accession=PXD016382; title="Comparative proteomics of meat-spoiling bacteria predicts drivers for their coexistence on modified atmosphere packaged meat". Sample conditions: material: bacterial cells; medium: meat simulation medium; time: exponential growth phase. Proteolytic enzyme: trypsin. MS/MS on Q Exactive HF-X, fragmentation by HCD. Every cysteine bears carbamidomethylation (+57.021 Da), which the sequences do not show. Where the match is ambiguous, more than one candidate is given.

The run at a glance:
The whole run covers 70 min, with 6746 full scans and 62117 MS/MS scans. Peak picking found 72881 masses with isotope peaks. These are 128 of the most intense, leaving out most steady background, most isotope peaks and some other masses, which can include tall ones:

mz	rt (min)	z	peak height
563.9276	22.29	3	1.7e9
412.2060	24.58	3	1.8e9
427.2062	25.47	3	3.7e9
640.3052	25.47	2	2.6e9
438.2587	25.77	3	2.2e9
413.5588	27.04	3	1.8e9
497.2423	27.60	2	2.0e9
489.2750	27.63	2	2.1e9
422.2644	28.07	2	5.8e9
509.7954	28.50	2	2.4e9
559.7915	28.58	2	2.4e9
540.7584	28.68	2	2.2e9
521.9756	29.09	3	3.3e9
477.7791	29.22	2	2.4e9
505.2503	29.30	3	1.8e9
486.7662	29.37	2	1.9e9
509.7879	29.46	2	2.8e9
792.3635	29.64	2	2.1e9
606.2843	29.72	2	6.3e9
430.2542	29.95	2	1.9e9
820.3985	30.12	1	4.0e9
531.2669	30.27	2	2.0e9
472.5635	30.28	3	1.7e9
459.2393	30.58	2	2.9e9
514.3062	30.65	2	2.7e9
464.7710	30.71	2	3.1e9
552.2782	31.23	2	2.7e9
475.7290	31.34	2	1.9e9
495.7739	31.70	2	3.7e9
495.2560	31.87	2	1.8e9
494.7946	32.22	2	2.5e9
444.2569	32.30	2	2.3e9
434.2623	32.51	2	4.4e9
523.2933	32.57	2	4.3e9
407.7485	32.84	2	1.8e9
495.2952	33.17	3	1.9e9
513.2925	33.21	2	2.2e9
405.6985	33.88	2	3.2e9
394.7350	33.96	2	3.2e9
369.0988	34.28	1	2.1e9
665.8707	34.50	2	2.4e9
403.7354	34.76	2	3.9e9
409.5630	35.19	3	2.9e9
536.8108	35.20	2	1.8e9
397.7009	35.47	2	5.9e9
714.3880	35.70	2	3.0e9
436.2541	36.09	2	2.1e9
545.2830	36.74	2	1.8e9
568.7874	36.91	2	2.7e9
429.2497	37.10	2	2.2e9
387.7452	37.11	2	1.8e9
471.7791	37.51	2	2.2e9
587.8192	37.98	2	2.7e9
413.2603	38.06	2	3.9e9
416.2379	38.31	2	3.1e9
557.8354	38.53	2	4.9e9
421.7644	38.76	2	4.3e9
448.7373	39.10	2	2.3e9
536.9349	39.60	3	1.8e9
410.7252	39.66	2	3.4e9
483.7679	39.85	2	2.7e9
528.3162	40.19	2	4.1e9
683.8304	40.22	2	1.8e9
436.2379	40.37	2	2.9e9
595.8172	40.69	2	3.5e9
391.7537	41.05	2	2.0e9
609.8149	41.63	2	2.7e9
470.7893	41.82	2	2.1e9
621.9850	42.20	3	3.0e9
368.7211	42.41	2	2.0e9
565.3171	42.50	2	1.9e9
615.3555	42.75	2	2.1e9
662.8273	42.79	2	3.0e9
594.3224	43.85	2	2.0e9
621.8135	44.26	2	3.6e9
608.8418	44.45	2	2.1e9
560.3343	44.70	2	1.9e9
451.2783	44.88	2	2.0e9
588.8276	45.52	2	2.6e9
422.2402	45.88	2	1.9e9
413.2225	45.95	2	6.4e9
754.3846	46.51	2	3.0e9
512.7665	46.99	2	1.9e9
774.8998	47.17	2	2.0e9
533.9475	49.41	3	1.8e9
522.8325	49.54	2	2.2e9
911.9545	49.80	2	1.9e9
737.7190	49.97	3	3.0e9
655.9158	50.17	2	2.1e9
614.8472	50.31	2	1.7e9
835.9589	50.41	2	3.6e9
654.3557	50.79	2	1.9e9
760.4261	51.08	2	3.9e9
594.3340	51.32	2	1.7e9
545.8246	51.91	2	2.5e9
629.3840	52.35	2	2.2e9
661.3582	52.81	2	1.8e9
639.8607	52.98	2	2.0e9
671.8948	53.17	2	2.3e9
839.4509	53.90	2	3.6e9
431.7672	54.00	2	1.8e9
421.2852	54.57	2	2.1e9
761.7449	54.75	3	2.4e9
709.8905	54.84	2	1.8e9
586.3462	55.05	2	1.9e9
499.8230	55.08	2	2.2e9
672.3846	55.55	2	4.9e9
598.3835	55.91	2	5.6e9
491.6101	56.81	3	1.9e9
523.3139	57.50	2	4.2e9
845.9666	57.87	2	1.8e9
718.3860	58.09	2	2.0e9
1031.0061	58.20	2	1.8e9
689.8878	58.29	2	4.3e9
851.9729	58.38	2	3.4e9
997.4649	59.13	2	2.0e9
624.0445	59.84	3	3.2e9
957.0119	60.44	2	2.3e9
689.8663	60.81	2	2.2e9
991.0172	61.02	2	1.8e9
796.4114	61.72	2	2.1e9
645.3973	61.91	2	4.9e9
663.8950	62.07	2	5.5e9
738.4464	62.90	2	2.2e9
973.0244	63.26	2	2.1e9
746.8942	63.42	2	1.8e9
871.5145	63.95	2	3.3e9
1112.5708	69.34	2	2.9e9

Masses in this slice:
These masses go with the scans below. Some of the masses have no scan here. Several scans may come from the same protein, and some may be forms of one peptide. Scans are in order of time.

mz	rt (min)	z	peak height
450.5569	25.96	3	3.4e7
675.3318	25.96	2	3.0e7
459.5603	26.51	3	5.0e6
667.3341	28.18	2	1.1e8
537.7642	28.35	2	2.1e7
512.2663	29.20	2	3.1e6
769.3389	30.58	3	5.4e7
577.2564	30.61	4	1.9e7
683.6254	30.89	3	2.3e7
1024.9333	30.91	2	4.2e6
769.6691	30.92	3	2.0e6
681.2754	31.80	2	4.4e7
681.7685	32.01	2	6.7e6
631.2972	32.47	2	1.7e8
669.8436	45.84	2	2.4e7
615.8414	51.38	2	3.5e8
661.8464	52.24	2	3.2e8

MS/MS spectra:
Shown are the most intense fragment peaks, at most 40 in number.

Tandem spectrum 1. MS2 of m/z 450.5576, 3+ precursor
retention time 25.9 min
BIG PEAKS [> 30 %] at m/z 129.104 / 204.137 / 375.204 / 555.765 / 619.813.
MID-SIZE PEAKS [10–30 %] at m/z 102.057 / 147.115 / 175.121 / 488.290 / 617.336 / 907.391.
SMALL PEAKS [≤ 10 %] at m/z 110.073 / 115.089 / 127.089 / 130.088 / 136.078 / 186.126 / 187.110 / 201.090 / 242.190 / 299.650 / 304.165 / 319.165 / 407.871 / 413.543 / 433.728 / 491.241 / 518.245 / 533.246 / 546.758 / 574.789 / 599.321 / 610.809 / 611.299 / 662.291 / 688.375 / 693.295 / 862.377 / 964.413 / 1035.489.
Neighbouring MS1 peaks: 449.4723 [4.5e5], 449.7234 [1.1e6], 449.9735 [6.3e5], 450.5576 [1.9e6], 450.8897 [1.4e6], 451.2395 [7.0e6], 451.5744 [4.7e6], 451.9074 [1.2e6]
Top candidate: M[Oxidation]KQEEAELAER (confident)
Protein: ATP-dependent zinc metalloprotease FtsH (ftsH, A0A4R9CGJ7)
Assignments: 102.057 -> immonium E | 175.121 -> y1 | 304.165 -> y2 | 375.204 -> y3 | 488.290 -> y4 | 533.246 -> b4 | 599.321 -> y5-H2O | 617.336 -> y5 | 662.291 -> b5 | 688.375 -> y6 | 862.377 -> b7

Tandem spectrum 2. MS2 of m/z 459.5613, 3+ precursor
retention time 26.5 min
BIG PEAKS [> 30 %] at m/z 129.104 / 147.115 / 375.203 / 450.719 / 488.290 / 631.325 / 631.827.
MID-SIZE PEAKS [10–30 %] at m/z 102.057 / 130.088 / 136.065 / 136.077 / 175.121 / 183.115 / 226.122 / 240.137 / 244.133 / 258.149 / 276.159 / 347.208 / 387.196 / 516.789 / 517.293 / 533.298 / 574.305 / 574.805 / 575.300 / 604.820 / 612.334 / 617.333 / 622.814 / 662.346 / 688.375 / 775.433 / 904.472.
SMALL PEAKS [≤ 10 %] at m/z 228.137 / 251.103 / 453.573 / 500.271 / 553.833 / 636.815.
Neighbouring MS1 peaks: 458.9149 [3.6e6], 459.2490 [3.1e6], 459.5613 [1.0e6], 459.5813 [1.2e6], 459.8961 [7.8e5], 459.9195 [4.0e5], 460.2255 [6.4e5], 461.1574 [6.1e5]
Top candidate: [Carbamyl]-MKQEEAELAER (doubtful)
Protein: ATP-dependent zinc metalloprotease FtsH (ftsH, A0A4R9CGJ7), if the peptide is right
Assignments: 102.057 -> immonium E | 175.121 -> y1 | 375.203 -> y3 | 488.290 -> y4 | 617.333 -> y5 | 688.375 -> y6

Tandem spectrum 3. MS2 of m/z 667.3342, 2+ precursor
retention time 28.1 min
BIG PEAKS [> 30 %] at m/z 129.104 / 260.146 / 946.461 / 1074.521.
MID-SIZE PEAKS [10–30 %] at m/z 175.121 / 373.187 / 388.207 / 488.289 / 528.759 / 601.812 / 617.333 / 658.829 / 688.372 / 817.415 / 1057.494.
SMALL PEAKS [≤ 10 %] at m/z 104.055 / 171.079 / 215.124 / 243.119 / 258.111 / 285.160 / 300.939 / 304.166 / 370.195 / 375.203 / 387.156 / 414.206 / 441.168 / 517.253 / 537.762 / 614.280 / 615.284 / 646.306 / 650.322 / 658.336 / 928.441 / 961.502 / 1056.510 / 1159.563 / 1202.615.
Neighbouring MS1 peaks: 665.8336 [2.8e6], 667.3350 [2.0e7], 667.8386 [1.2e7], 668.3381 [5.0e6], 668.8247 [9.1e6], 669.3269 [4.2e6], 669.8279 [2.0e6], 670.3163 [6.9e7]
Against scan 1, this peptide measures about 16.00 Da lighter. Recurring here: scan 1's y1, y2, y3, y4, y5 and y6. Moved by the same mass: that scan's b4 to 517.253.
Top candidate: MKQEEAELAER (confident)
Protein: ATP-dependent zinc metalloprotease FtsH (ftsH, A0A4R9CGJ7)
Assignments: 104.055 -> immonium M | 175.121 -> y1 | 243.119 -> b2-NH3 | 258.111 -> internal QE | 260.146 -> b2 | 304.166 -> y2 | 370.195 -> b3-H2O | 375.203 -> y3 | 387.156 -> internal QEE | 388.207 -> b3 | 488.289 -> y4 | 517.253 -> b4 | 528.759 -> y9-H2O++ | 537.762 -> y9++ | 601.812 -> y10++ | 617.333 -> y5 | 688.372 -> y6 | 817.415 -> y7 | 928.441 -> y8-H2O | 946.461 -> y8 | 1056.510 -> y9-H2O | 1057.494 -> y9-NH3 | 1074.521 -> y9 | 1202.615 -> y10

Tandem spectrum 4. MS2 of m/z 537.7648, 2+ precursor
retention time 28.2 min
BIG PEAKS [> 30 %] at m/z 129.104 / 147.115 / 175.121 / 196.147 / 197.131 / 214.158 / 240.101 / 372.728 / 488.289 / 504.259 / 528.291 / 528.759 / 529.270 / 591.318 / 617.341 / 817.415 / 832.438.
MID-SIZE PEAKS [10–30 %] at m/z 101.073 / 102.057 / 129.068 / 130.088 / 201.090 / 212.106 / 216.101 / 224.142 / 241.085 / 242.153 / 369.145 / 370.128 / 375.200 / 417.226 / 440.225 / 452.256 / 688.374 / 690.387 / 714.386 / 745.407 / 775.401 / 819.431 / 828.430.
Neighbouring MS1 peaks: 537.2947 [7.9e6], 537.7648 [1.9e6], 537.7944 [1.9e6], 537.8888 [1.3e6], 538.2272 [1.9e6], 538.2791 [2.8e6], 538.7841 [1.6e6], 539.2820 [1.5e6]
Relative to scan 3, this peptide measures about 259.14 Da lighter. Shared peaks include that scan's y1, y3, y4, y6 and y7.
Top candidate: QEEAELAER (confident)
Protein: ATP-dependent zinc metalloprotease FtsH (ftsH, A0A4R9CGJ7)
Assignments: 101.073 -> a1 | 102.057 -> immonium E | 175.121 -> y1 | 240.101 -> b2-H2O | 241.085 -> b2-NH3 | 369.145 -> b3-H2O | 370.128 -> b3-NH3 | 375.200 -> y3 | 488.289 -> y4 | 528.759 -> prec-H2O++ | 688.374 -> y6 | 817.415 -> y7
Further peaks fit a co-eluting peptide: QISQLSGGQR/2 at m/z 537.30, with 242.153 -> b2 | 417.226 -> y4 | 504.259 -> y5 | 617.341 -> y6 | 714.386 -> b7 | 745.407 -> y7 | 832.438 -> y8

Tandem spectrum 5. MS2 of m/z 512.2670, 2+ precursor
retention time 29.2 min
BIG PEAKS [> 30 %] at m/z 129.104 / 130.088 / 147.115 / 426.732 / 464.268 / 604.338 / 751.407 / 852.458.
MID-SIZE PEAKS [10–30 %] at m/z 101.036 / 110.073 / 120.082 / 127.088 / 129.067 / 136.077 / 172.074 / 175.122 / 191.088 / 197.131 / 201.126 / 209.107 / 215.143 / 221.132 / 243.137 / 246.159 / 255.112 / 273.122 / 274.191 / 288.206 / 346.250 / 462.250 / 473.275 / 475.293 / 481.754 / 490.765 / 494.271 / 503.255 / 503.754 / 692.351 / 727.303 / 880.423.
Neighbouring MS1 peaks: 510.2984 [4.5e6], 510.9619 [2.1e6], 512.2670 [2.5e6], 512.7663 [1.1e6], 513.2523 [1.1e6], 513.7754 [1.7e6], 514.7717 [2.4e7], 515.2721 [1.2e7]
Top candidate: [Carbamyl]-GATFEEAKK (fairly confident)
Protein: ATP-dependent zinc metalloprotease FtsH (ftsH, A0A4R9CGJ7)
Assignments: 101.036 -> b1 | 120.082 -> immonium F | 129.104 -> y1-H2O | 130.088 -> y1-NH3 | 147.115 -> y1 | 172.074 -> b2 | 255.112 -> b3-H2O | 273.122 -> b3 | 346.250 -> y3 | 426.732 -> y7++ | 462.250 -> y8++ | 475.293 -> y4 | 503.255 -> prec-H2O++ | 503.754 -> prec-NH3++ | 604.338 -> y5 | 751.407 -> y6 | 852.458 -> y7

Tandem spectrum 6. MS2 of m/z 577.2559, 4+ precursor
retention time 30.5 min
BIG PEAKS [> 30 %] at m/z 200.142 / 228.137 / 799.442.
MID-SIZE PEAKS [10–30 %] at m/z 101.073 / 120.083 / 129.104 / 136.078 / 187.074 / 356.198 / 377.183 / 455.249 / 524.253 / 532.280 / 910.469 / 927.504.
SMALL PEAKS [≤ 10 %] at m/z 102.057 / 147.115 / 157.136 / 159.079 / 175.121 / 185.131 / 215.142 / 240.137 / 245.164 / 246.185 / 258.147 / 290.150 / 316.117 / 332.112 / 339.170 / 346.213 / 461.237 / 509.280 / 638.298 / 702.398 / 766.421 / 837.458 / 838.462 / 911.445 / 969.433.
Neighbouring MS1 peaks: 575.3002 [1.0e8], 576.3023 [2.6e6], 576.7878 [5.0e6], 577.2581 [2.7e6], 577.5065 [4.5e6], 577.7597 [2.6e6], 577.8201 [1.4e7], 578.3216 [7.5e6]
Top candidate: EKTEEEAKSEYDDNNFSDR (fairly confident)
Protein: ATP-dependent zinc metalloprotease FtsH (ftsH, A0A4R9CGJ7)
Assignments: 102.057 -> a1 | 120.083 -> immonium F | 136.078 -> immonium Y | 175.121 -> y1 | 240.137 -> b2-H2O | 258.147 -> b2 | 290.150 -> y2 | 377.183 -> y3 | 524.253 -> y4 | 638.298 -> y5

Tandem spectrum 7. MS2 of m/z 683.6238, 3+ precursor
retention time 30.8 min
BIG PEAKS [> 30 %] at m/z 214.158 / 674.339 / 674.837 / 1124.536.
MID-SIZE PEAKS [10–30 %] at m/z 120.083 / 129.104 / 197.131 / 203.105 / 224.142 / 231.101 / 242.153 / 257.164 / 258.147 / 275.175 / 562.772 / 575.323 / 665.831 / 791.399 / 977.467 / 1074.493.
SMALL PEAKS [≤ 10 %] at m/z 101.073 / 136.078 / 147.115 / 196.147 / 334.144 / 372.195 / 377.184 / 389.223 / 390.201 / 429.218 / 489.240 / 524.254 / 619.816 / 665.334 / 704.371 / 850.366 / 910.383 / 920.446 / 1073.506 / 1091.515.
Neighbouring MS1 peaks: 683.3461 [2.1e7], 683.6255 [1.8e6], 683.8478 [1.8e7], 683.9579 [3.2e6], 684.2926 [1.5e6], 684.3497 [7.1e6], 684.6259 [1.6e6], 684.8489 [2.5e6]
Top candidate: TEEEAKSEYDDNNFSDR (tentative)
Protein: ATP-dependent zinc metalloprotease FtsH (ftsH, A0A4R9CGJ7), if the peptide is right
Assignments: 120.083 -> immonium F | 136.078 -> immonium Y | 203.105 -> a2 | 231.101 -> b2 | 377.184 -> y3 | 524.254 -> y4

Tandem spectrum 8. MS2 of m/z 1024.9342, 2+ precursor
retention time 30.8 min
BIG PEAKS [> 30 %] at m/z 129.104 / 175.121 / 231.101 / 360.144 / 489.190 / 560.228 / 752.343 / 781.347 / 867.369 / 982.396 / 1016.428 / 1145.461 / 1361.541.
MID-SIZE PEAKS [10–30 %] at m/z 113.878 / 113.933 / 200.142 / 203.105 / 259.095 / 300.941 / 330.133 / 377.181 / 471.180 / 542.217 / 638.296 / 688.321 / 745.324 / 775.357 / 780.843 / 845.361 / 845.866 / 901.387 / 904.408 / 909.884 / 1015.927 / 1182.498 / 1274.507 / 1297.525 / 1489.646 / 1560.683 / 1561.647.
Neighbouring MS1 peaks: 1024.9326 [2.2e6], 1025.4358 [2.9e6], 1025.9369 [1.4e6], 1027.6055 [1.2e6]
Relative to scan 6, the neutral mass is about 257.14 Da lighter. The peaks in common include scan 6's y1, y3 and y5.
Top candidate: TEEEAKSEYDDNNFSDR (confident)
Protein: ATP-dependent zinc metalloprotease FtsH (ftsH, A0A4R9CGJ7)
Assignments: 175.121 -> y1 | 200.142 -> internal AK | 203.105 -> a2 | 231.101 -> b2 | 259.095 -> internal EE | 330.133 -> internal EEA | 360.144 -> b3 | 377.181 -> y3 | 471.180 -> b4-H2O | 489.190 -> b4 | 542.217 -> b5-H2O | 560.228 -> b5 | 638.296 -> y5 | 688.321 -> b6 | 745.324 -> y12++ | 752.343 -> y6 | 775.357 -> b7 | 780.843 -> y13++ | 781.347 -> y13++ iso1 | 845.361 -> y14++ | 845.866 -> y14++ iso1 | 867.369 -> y7 | 904.408 -> b8 | 909.884 -> y15++ | 982.396 -> y8 | 1015.927 -> prec-H2O++ | 1016.428 -> prec-NH3++ | 1145.461 -> y9 | 1182.498 -> b10 | 1274.507 -> y10 | 1297.525 -> b11 | 1361.541 -> y11 | 1489.646 -> y12 | 1560.683 -> y13

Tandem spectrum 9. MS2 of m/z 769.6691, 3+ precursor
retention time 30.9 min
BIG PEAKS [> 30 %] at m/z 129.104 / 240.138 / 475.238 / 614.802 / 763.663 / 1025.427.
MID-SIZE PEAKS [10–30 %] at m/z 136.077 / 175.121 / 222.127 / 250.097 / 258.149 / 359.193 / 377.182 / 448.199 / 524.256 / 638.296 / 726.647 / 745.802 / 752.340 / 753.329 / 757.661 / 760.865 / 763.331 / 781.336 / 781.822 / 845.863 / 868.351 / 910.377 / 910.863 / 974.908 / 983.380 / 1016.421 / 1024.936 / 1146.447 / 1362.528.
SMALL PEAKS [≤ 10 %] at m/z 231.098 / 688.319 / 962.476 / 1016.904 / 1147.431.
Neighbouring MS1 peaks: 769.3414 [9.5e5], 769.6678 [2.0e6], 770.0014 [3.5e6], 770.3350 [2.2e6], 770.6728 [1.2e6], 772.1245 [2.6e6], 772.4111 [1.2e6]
Compared with scan 6, the neutral mass is about 0.99 Da heavier. The peaks in common include scan 6's b2, y1, y3, y4 and y5.
Top candidate: EKTEEEAKSEYDDN[Deamidated]NFSDR (fairly confident)
Protein: ATP-dependent zinc metalloprotease FtsH (ftsH, A0A4R9CGJ7)
Assignments: 136.077 -> immonium Y | 175.121 -> y1 | 231.098 -> internal TE | 240.138 -> b2-H2O | 258.149 -> b2 | 359.193 -> b3 | 377.182 -> y3 | 524.256 -> y4 | 638.296 -> y5 | 726.647 -> y18+++ | 745.802 -> y12++ | 753.329 -> y6 | 763.663 -> prec-H2O+++ | 781.336 -> y13++ | 845.863 -> y14++ | 868.351 -> y7 | 910.377 -> y15++ | 974.908 -> y16++ | 983.380 -> y8 | 1016.421 -> y17-H2O++ | 1016.904 -> y17-NH3++ | 1025.427 -> y17++ | 1146.447 -> y9 | 1362.528 -> y11

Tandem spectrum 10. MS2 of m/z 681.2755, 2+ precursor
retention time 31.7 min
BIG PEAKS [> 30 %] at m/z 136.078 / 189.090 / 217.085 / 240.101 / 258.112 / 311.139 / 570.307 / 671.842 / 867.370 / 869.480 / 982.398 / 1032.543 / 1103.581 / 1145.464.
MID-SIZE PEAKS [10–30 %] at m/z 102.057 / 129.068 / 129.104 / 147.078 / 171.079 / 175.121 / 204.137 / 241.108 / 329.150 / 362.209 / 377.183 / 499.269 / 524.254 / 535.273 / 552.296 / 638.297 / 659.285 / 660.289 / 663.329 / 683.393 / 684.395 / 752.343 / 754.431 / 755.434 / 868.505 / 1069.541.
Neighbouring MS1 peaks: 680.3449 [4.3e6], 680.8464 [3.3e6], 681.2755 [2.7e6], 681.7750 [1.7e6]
Relative to scan 8, the neutral mass is about 687.32 Da lighter. Recurring here: that scan's y1, y3, y5, y6, y7, y8 and y9. Moved by the same mass: that scan's b8 to 217.085 (b2 here).
Top candidate: SEYDDNNFSDR (confident)
Protein: ATP-dependent zinc metalloprotease FtsH (ftsH, A0A4R9CGJ7)
Assignments: 102.057 -> immonium E | 136.078 -> immonium Y | 175.121 -> y1 | 189.090 -> a2 | 217.085 -> b2 | 311.139 -> y5-NH3++ | 377.183 -> y3 | 524.254 -> y4 | 638.297 -> y5 | 752.343 -> y6 | 867.370 -> y7 | 982.398 -> y8 | 1145.464 -> y9

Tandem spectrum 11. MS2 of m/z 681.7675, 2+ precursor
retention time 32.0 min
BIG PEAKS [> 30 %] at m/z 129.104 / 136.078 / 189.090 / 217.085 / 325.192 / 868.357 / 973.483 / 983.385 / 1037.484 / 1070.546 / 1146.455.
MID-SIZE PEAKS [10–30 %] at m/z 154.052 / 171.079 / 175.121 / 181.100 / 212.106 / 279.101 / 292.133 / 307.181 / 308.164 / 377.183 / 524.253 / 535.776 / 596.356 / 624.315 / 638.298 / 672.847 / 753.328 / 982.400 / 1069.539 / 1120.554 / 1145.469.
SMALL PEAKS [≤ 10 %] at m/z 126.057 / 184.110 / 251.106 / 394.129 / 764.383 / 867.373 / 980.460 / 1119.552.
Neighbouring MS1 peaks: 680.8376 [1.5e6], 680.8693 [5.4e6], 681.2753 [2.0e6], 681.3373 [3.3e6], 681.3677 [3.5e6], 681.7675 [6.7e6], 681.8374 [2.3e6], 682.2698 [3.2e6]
Compared with scan 10, this peptide measures about 0.98 Da heavier. Recurring here: that scan's b2, y1, y3, y4 and y5. Shifted by that mass: that scan's y6 to 753.328, y7 to 868.357, y8 to 983.385, y9 to 1146.455.
Top candidate: SEYDDN[Deamidated]NFSDR (fairly confident)
Protein: ATP-dependent zinc metalloprotease FtsH (ftsH, A0A4R9CGJ7)
Assignments: 136.078 -> immonium Y | 175.121 -> y1 | 189.090 -> a2 | 217.085 -> b2 | 251.106 -> internal YD-CO | 279.101 -> internal YD | 377.183 -> y3 | 394.129 -> internal YDD | 524.253 -> y4 | 638.298 -> y5 | 753.328 -> y6 | 868.357 -> y7 | 983.385 -> y8 | 1146.455 -> y9

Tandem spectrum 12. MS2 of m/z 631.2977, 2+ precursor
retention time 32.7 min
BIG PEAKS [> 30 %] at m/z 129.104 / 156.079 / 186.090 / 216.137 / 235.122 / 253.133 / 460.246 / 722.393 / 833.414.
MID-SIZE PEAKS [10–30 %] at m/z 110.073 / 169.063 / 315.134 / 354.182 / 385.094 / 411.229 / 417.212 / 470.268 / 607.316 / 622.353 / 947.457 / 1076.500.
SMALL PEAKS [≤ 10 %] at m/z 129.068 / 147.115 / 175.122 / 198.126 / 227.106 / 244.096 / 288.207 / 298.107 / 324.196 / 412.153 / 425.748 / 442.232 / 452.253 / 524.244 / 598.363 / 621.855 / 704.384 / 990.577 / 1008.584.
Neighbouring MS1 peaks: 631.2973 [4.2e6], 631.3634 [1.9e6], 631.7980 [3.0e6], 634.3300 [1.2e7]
Top candidate: GQENPEFPSEK (confident)
Protein: ATP-dependent zinc metalloprotease FtsH (ftsH, A0A4R9CGJ7)
Assignments: 129.104 -> y1-H2O | 147.115 -> y1 | 169.063 -> b2-NH3 | 186.090 -> b2 | 298.107 -> b3-NH3 | 315.134 -> b3 | 412.153 -> b4-NH3 | 417.212 -> y7++ | 442.232 -> y4-H2O | 460.246 -> y4 | 607.316 -> y5 | 833.414 -> y7 | 947.457 -> y8 | 1076.500 -> y9

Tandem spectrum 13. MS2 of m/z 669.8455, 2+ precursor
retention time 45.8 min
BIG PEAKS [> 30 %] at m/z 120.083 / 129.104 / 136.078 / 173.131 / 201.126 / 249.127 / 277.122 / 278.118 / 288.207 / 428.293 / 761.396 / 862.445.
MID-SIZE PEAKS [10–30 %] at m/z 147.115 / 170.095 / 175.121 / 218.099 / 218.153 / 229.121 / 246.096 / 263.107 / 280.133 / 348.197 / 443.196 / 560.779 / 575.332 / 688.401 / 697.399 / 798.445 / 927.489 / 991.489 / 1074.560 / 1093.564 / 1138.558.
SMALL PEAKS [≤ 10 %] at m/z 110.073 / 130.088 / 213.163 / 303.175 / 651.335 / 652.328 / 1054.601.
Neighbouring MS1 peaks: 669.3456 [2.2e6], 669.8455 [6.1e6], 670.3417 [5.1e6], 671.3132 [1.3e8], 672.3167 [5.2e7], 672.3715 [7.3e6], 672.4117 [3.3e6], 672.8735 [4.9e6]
Top candidate: SLFETGEM[Oxidation]PLAK (confident)
Protein: ATP-dependent zinc metalloprotease FtsH (ftsH, A0A4R9CGJ7)
Assignments: 120.083 -> immonium F | 129.104 -> y1-H2O | 130.088 -> y1-NH3 | 147.115 -> y1 | 173.131 -> a2 | 201.126 -> b2 | 218.153 -> y2 | 249.127 -> internal FE-CO | 277.122 -> internal FE | 348.197 -> b3 | 428.293 -> y4 | 560.779 -> y10-H2O++ | 575.332 -> y5 | 697.399 -> y7-CH4SO | 761.396 -> y7 | 798.445 -> y8-CH4SO | 862.445 -> y8 | 927.489 -> y9-CH4SO | 991.489 -> y9 | 1074.560 -> y10-CH4SO | 1138.558 -> y10

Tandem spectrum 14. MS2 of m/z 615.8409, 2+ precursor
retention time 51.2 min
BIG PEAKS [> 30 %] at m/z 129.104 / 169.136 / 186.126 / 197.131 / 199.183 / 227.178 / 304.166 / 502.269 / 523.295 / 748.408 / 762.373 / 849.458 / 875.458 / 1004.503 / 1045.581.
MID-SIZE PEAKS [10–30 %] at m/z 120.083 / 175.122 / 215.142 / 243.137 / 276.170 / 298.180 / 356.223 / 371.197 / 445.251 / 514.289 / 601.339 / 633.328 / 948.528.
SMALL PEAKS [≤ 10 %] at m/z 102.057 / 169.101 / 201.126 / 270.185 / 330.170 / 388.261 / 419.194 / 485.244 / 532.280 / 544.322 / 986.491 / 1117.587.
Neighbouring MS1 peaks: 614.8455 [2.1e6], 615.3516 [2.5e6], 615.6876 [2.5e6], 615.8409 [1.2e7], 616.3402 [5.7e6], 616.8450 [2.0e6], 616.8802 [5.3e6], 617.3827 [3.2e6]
Top candidate: LLELETLDER (confident)
Protein: ATP-dependent zinc metalloprotease FtsH (ftsH, A0A4R9CGJ7)
Assignments: 102.057 -> immonium E | 175.122 -> y1 | 199.183 -> a2 | 227.178 -> b2 | 304.166 -> y2 | 330.170 -> internal TLD | 356.223 -> b3 | 419.194 -> y3 | 532.280 -> y4 | 633.328 -> y5 | 762.373 -> y6 | 875.458 -> y7 | 986.491 -> y8-H2O | 1004.503 -> y8 | 1117.587 -> y9

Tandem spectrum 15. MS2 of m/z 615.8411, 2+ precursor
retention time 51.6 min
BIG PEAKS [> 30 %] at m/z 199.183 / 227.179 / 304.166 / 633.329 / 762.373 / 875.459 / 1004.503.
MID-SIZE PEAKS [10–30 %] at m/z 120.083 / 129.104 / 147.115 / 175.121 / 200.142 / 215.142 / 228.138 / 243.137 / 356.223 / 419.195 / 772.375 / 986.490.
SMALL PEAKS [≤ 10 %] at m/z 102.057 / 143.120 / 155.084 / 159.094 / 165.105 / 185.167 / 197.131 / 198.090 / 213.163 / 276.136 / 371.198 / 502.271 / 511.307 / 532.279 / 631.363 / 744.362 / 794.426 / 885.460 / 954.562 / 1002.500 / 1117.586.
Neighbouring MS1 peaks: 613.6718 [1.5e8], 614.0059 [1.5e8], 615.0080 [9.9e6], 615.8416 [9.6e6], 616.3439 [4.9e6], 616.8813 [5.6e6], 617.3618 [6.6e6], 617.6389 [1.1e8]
The same precursor as scan 14 and at about the same time. The peaks in common include that scan's y2, y3, y4, y5, y6, y7, y8 and y9.
Top candidate: LLELETLDER (confident)
Protein: ATP-dependent zinc metalloprotease FtsH (ftsH, A0A4R9CGJ7)
Assignments: 102.057 -> immonium E | 175.121 -> y1 | 197.131 -> internal TL-H2O | 199.183 -> a2 | 215.142 -> internal TL | 227.179 -> b2 | 243.137 -> internal LE | 304.166 -> y2 | 356.223 -> b3 | 419.195 -> y3 | 532.279 -> y4 | 633.329 -> y5 | 744.362 -> y6-H2O | 762.373 -> y6 | 875.459 -> y7 | 986.490 -> y8-H2O | 1004.503 -> y8 | 1117.586 -> y9

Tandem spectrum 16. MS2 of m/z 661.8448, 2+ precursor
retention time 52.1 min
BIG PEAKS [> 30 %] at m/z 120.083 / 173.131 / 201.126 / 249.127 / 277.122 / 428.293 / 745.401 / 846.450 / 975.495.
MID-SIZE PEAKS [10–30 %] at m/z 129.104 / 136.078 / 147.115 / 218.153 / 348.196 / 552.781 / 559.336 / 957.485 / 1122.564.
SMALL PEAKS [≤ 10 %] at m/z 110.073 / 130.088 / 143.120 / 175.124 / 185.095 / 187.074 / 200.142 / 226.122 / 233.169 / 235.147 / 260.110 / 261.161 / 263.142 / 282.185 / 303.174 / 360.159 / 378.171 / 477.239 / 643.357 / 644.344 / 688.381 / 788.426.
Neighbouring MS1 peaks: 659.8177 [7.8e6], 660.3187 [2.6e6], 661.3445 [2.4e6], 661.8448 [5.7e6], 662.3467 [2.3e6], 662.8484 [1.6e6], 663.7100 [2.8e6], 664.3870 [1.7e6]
Relative to scan 13, this peptide measures about 16.00 Da lighter. Shared peaks include that scan's b2, b3, y1, y2 and y4. Moved by the same mass: that scan's y5 to 559.336, y7 to 745.401, y8 to 846.450, y9 to 975.495, y10 to 1122.564.
Top candidate: SLFETGEMPLAK (confident)
Protein: ATP-dependent zinc metalloprotease FtsH (ftsH, A0A4R9CGJ7)
Assignments: 120.083 -> immonium F | 129.104 -> y1-H2O | 130.088 -> y1-NH3 | 147.115 -> y1 | 173.131 -> a2 | 187.074 -> internal GE | 200.142 -> y2-H2O | 201.126 -> b2 | 218.153 -> y2 | 233.169 -> internal LF-CO | 249.127 -> internal FE-CO | 261.161 -> internal LF | 277.122 -> internal FE | 282.185 -> internal PLA | 348.196 -> b3 | 360.159 -> internal FET-H2O | 378.171 -> internal FET | 428.293 -> y4 | 477.239 -> b4 | 552.781 -> y10-H2O++ | 559.336 -> y5 | 688.381 -> y6 | 745.401 -> y7 | 846.450 -> y8 | 957.485 -> y9-H2O | 975.495 -> y9 | 1122.564 -> y10

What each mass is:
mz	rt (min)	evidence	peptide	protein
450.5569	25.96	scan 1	M[Oxidation]KQEEAELAER	ftsH
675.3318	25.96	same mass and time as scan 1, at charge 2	M[Oxidation]KQEEAELAER	ftsH
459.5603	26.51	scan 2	[Carbamyl]-MKQEEAELAER (only a guess)	ftsH, if the peptide is right
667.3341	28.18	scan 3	MKQEEAELAER	ftsH
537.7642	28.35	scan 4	QEEAELAER	ftsH
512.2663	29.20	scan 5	[Carbamyl]-GATFEEAKK	ftsH
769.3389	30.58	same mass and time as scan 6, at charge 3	EKTEEEAKSEYDDNNFSDR	ftsH
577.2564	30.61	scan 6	EKTEEEAKSEYDDNNFSDR	ftsH
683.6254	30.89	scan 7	TEEEAKSEYDDNNFSDR (uncertain)	ftsH, if the peptide is right
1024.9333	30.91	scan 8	TEEEAKSEYDDNNFSDR	ftsH
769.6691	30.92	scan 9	EKTEEEAKSEYDDN[Deamidated]NFSDR	ftsH
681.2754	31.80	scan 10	SEYDDNNFSDR	ftsH
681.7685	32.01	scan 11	SEYDDN[Deamidated]NFSDR	ftsH
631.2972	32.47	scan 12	GQENPEFPSEK	ftsH
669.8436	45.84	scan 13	SLFETGEM[Oxidation]PLAK	ftsH
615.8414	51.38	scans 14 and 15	LLELETLDER	ftsH
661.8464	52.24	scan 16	SLFETGEMPLAK	ftsH

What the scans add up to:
- Scans 1, 3, 4, 5, 6, 8, 9, 10, 11, 12, 13, 14, 15 and 16: 9 peptides of ATP-dependent zinc metalloprotease FtsH (ftsH, A0A4R9CGJ7). These scans cover residues 612-621, 625-656, 666-676 and 704-722 of its 724 residues. Scans 2 and 7 may belong here too.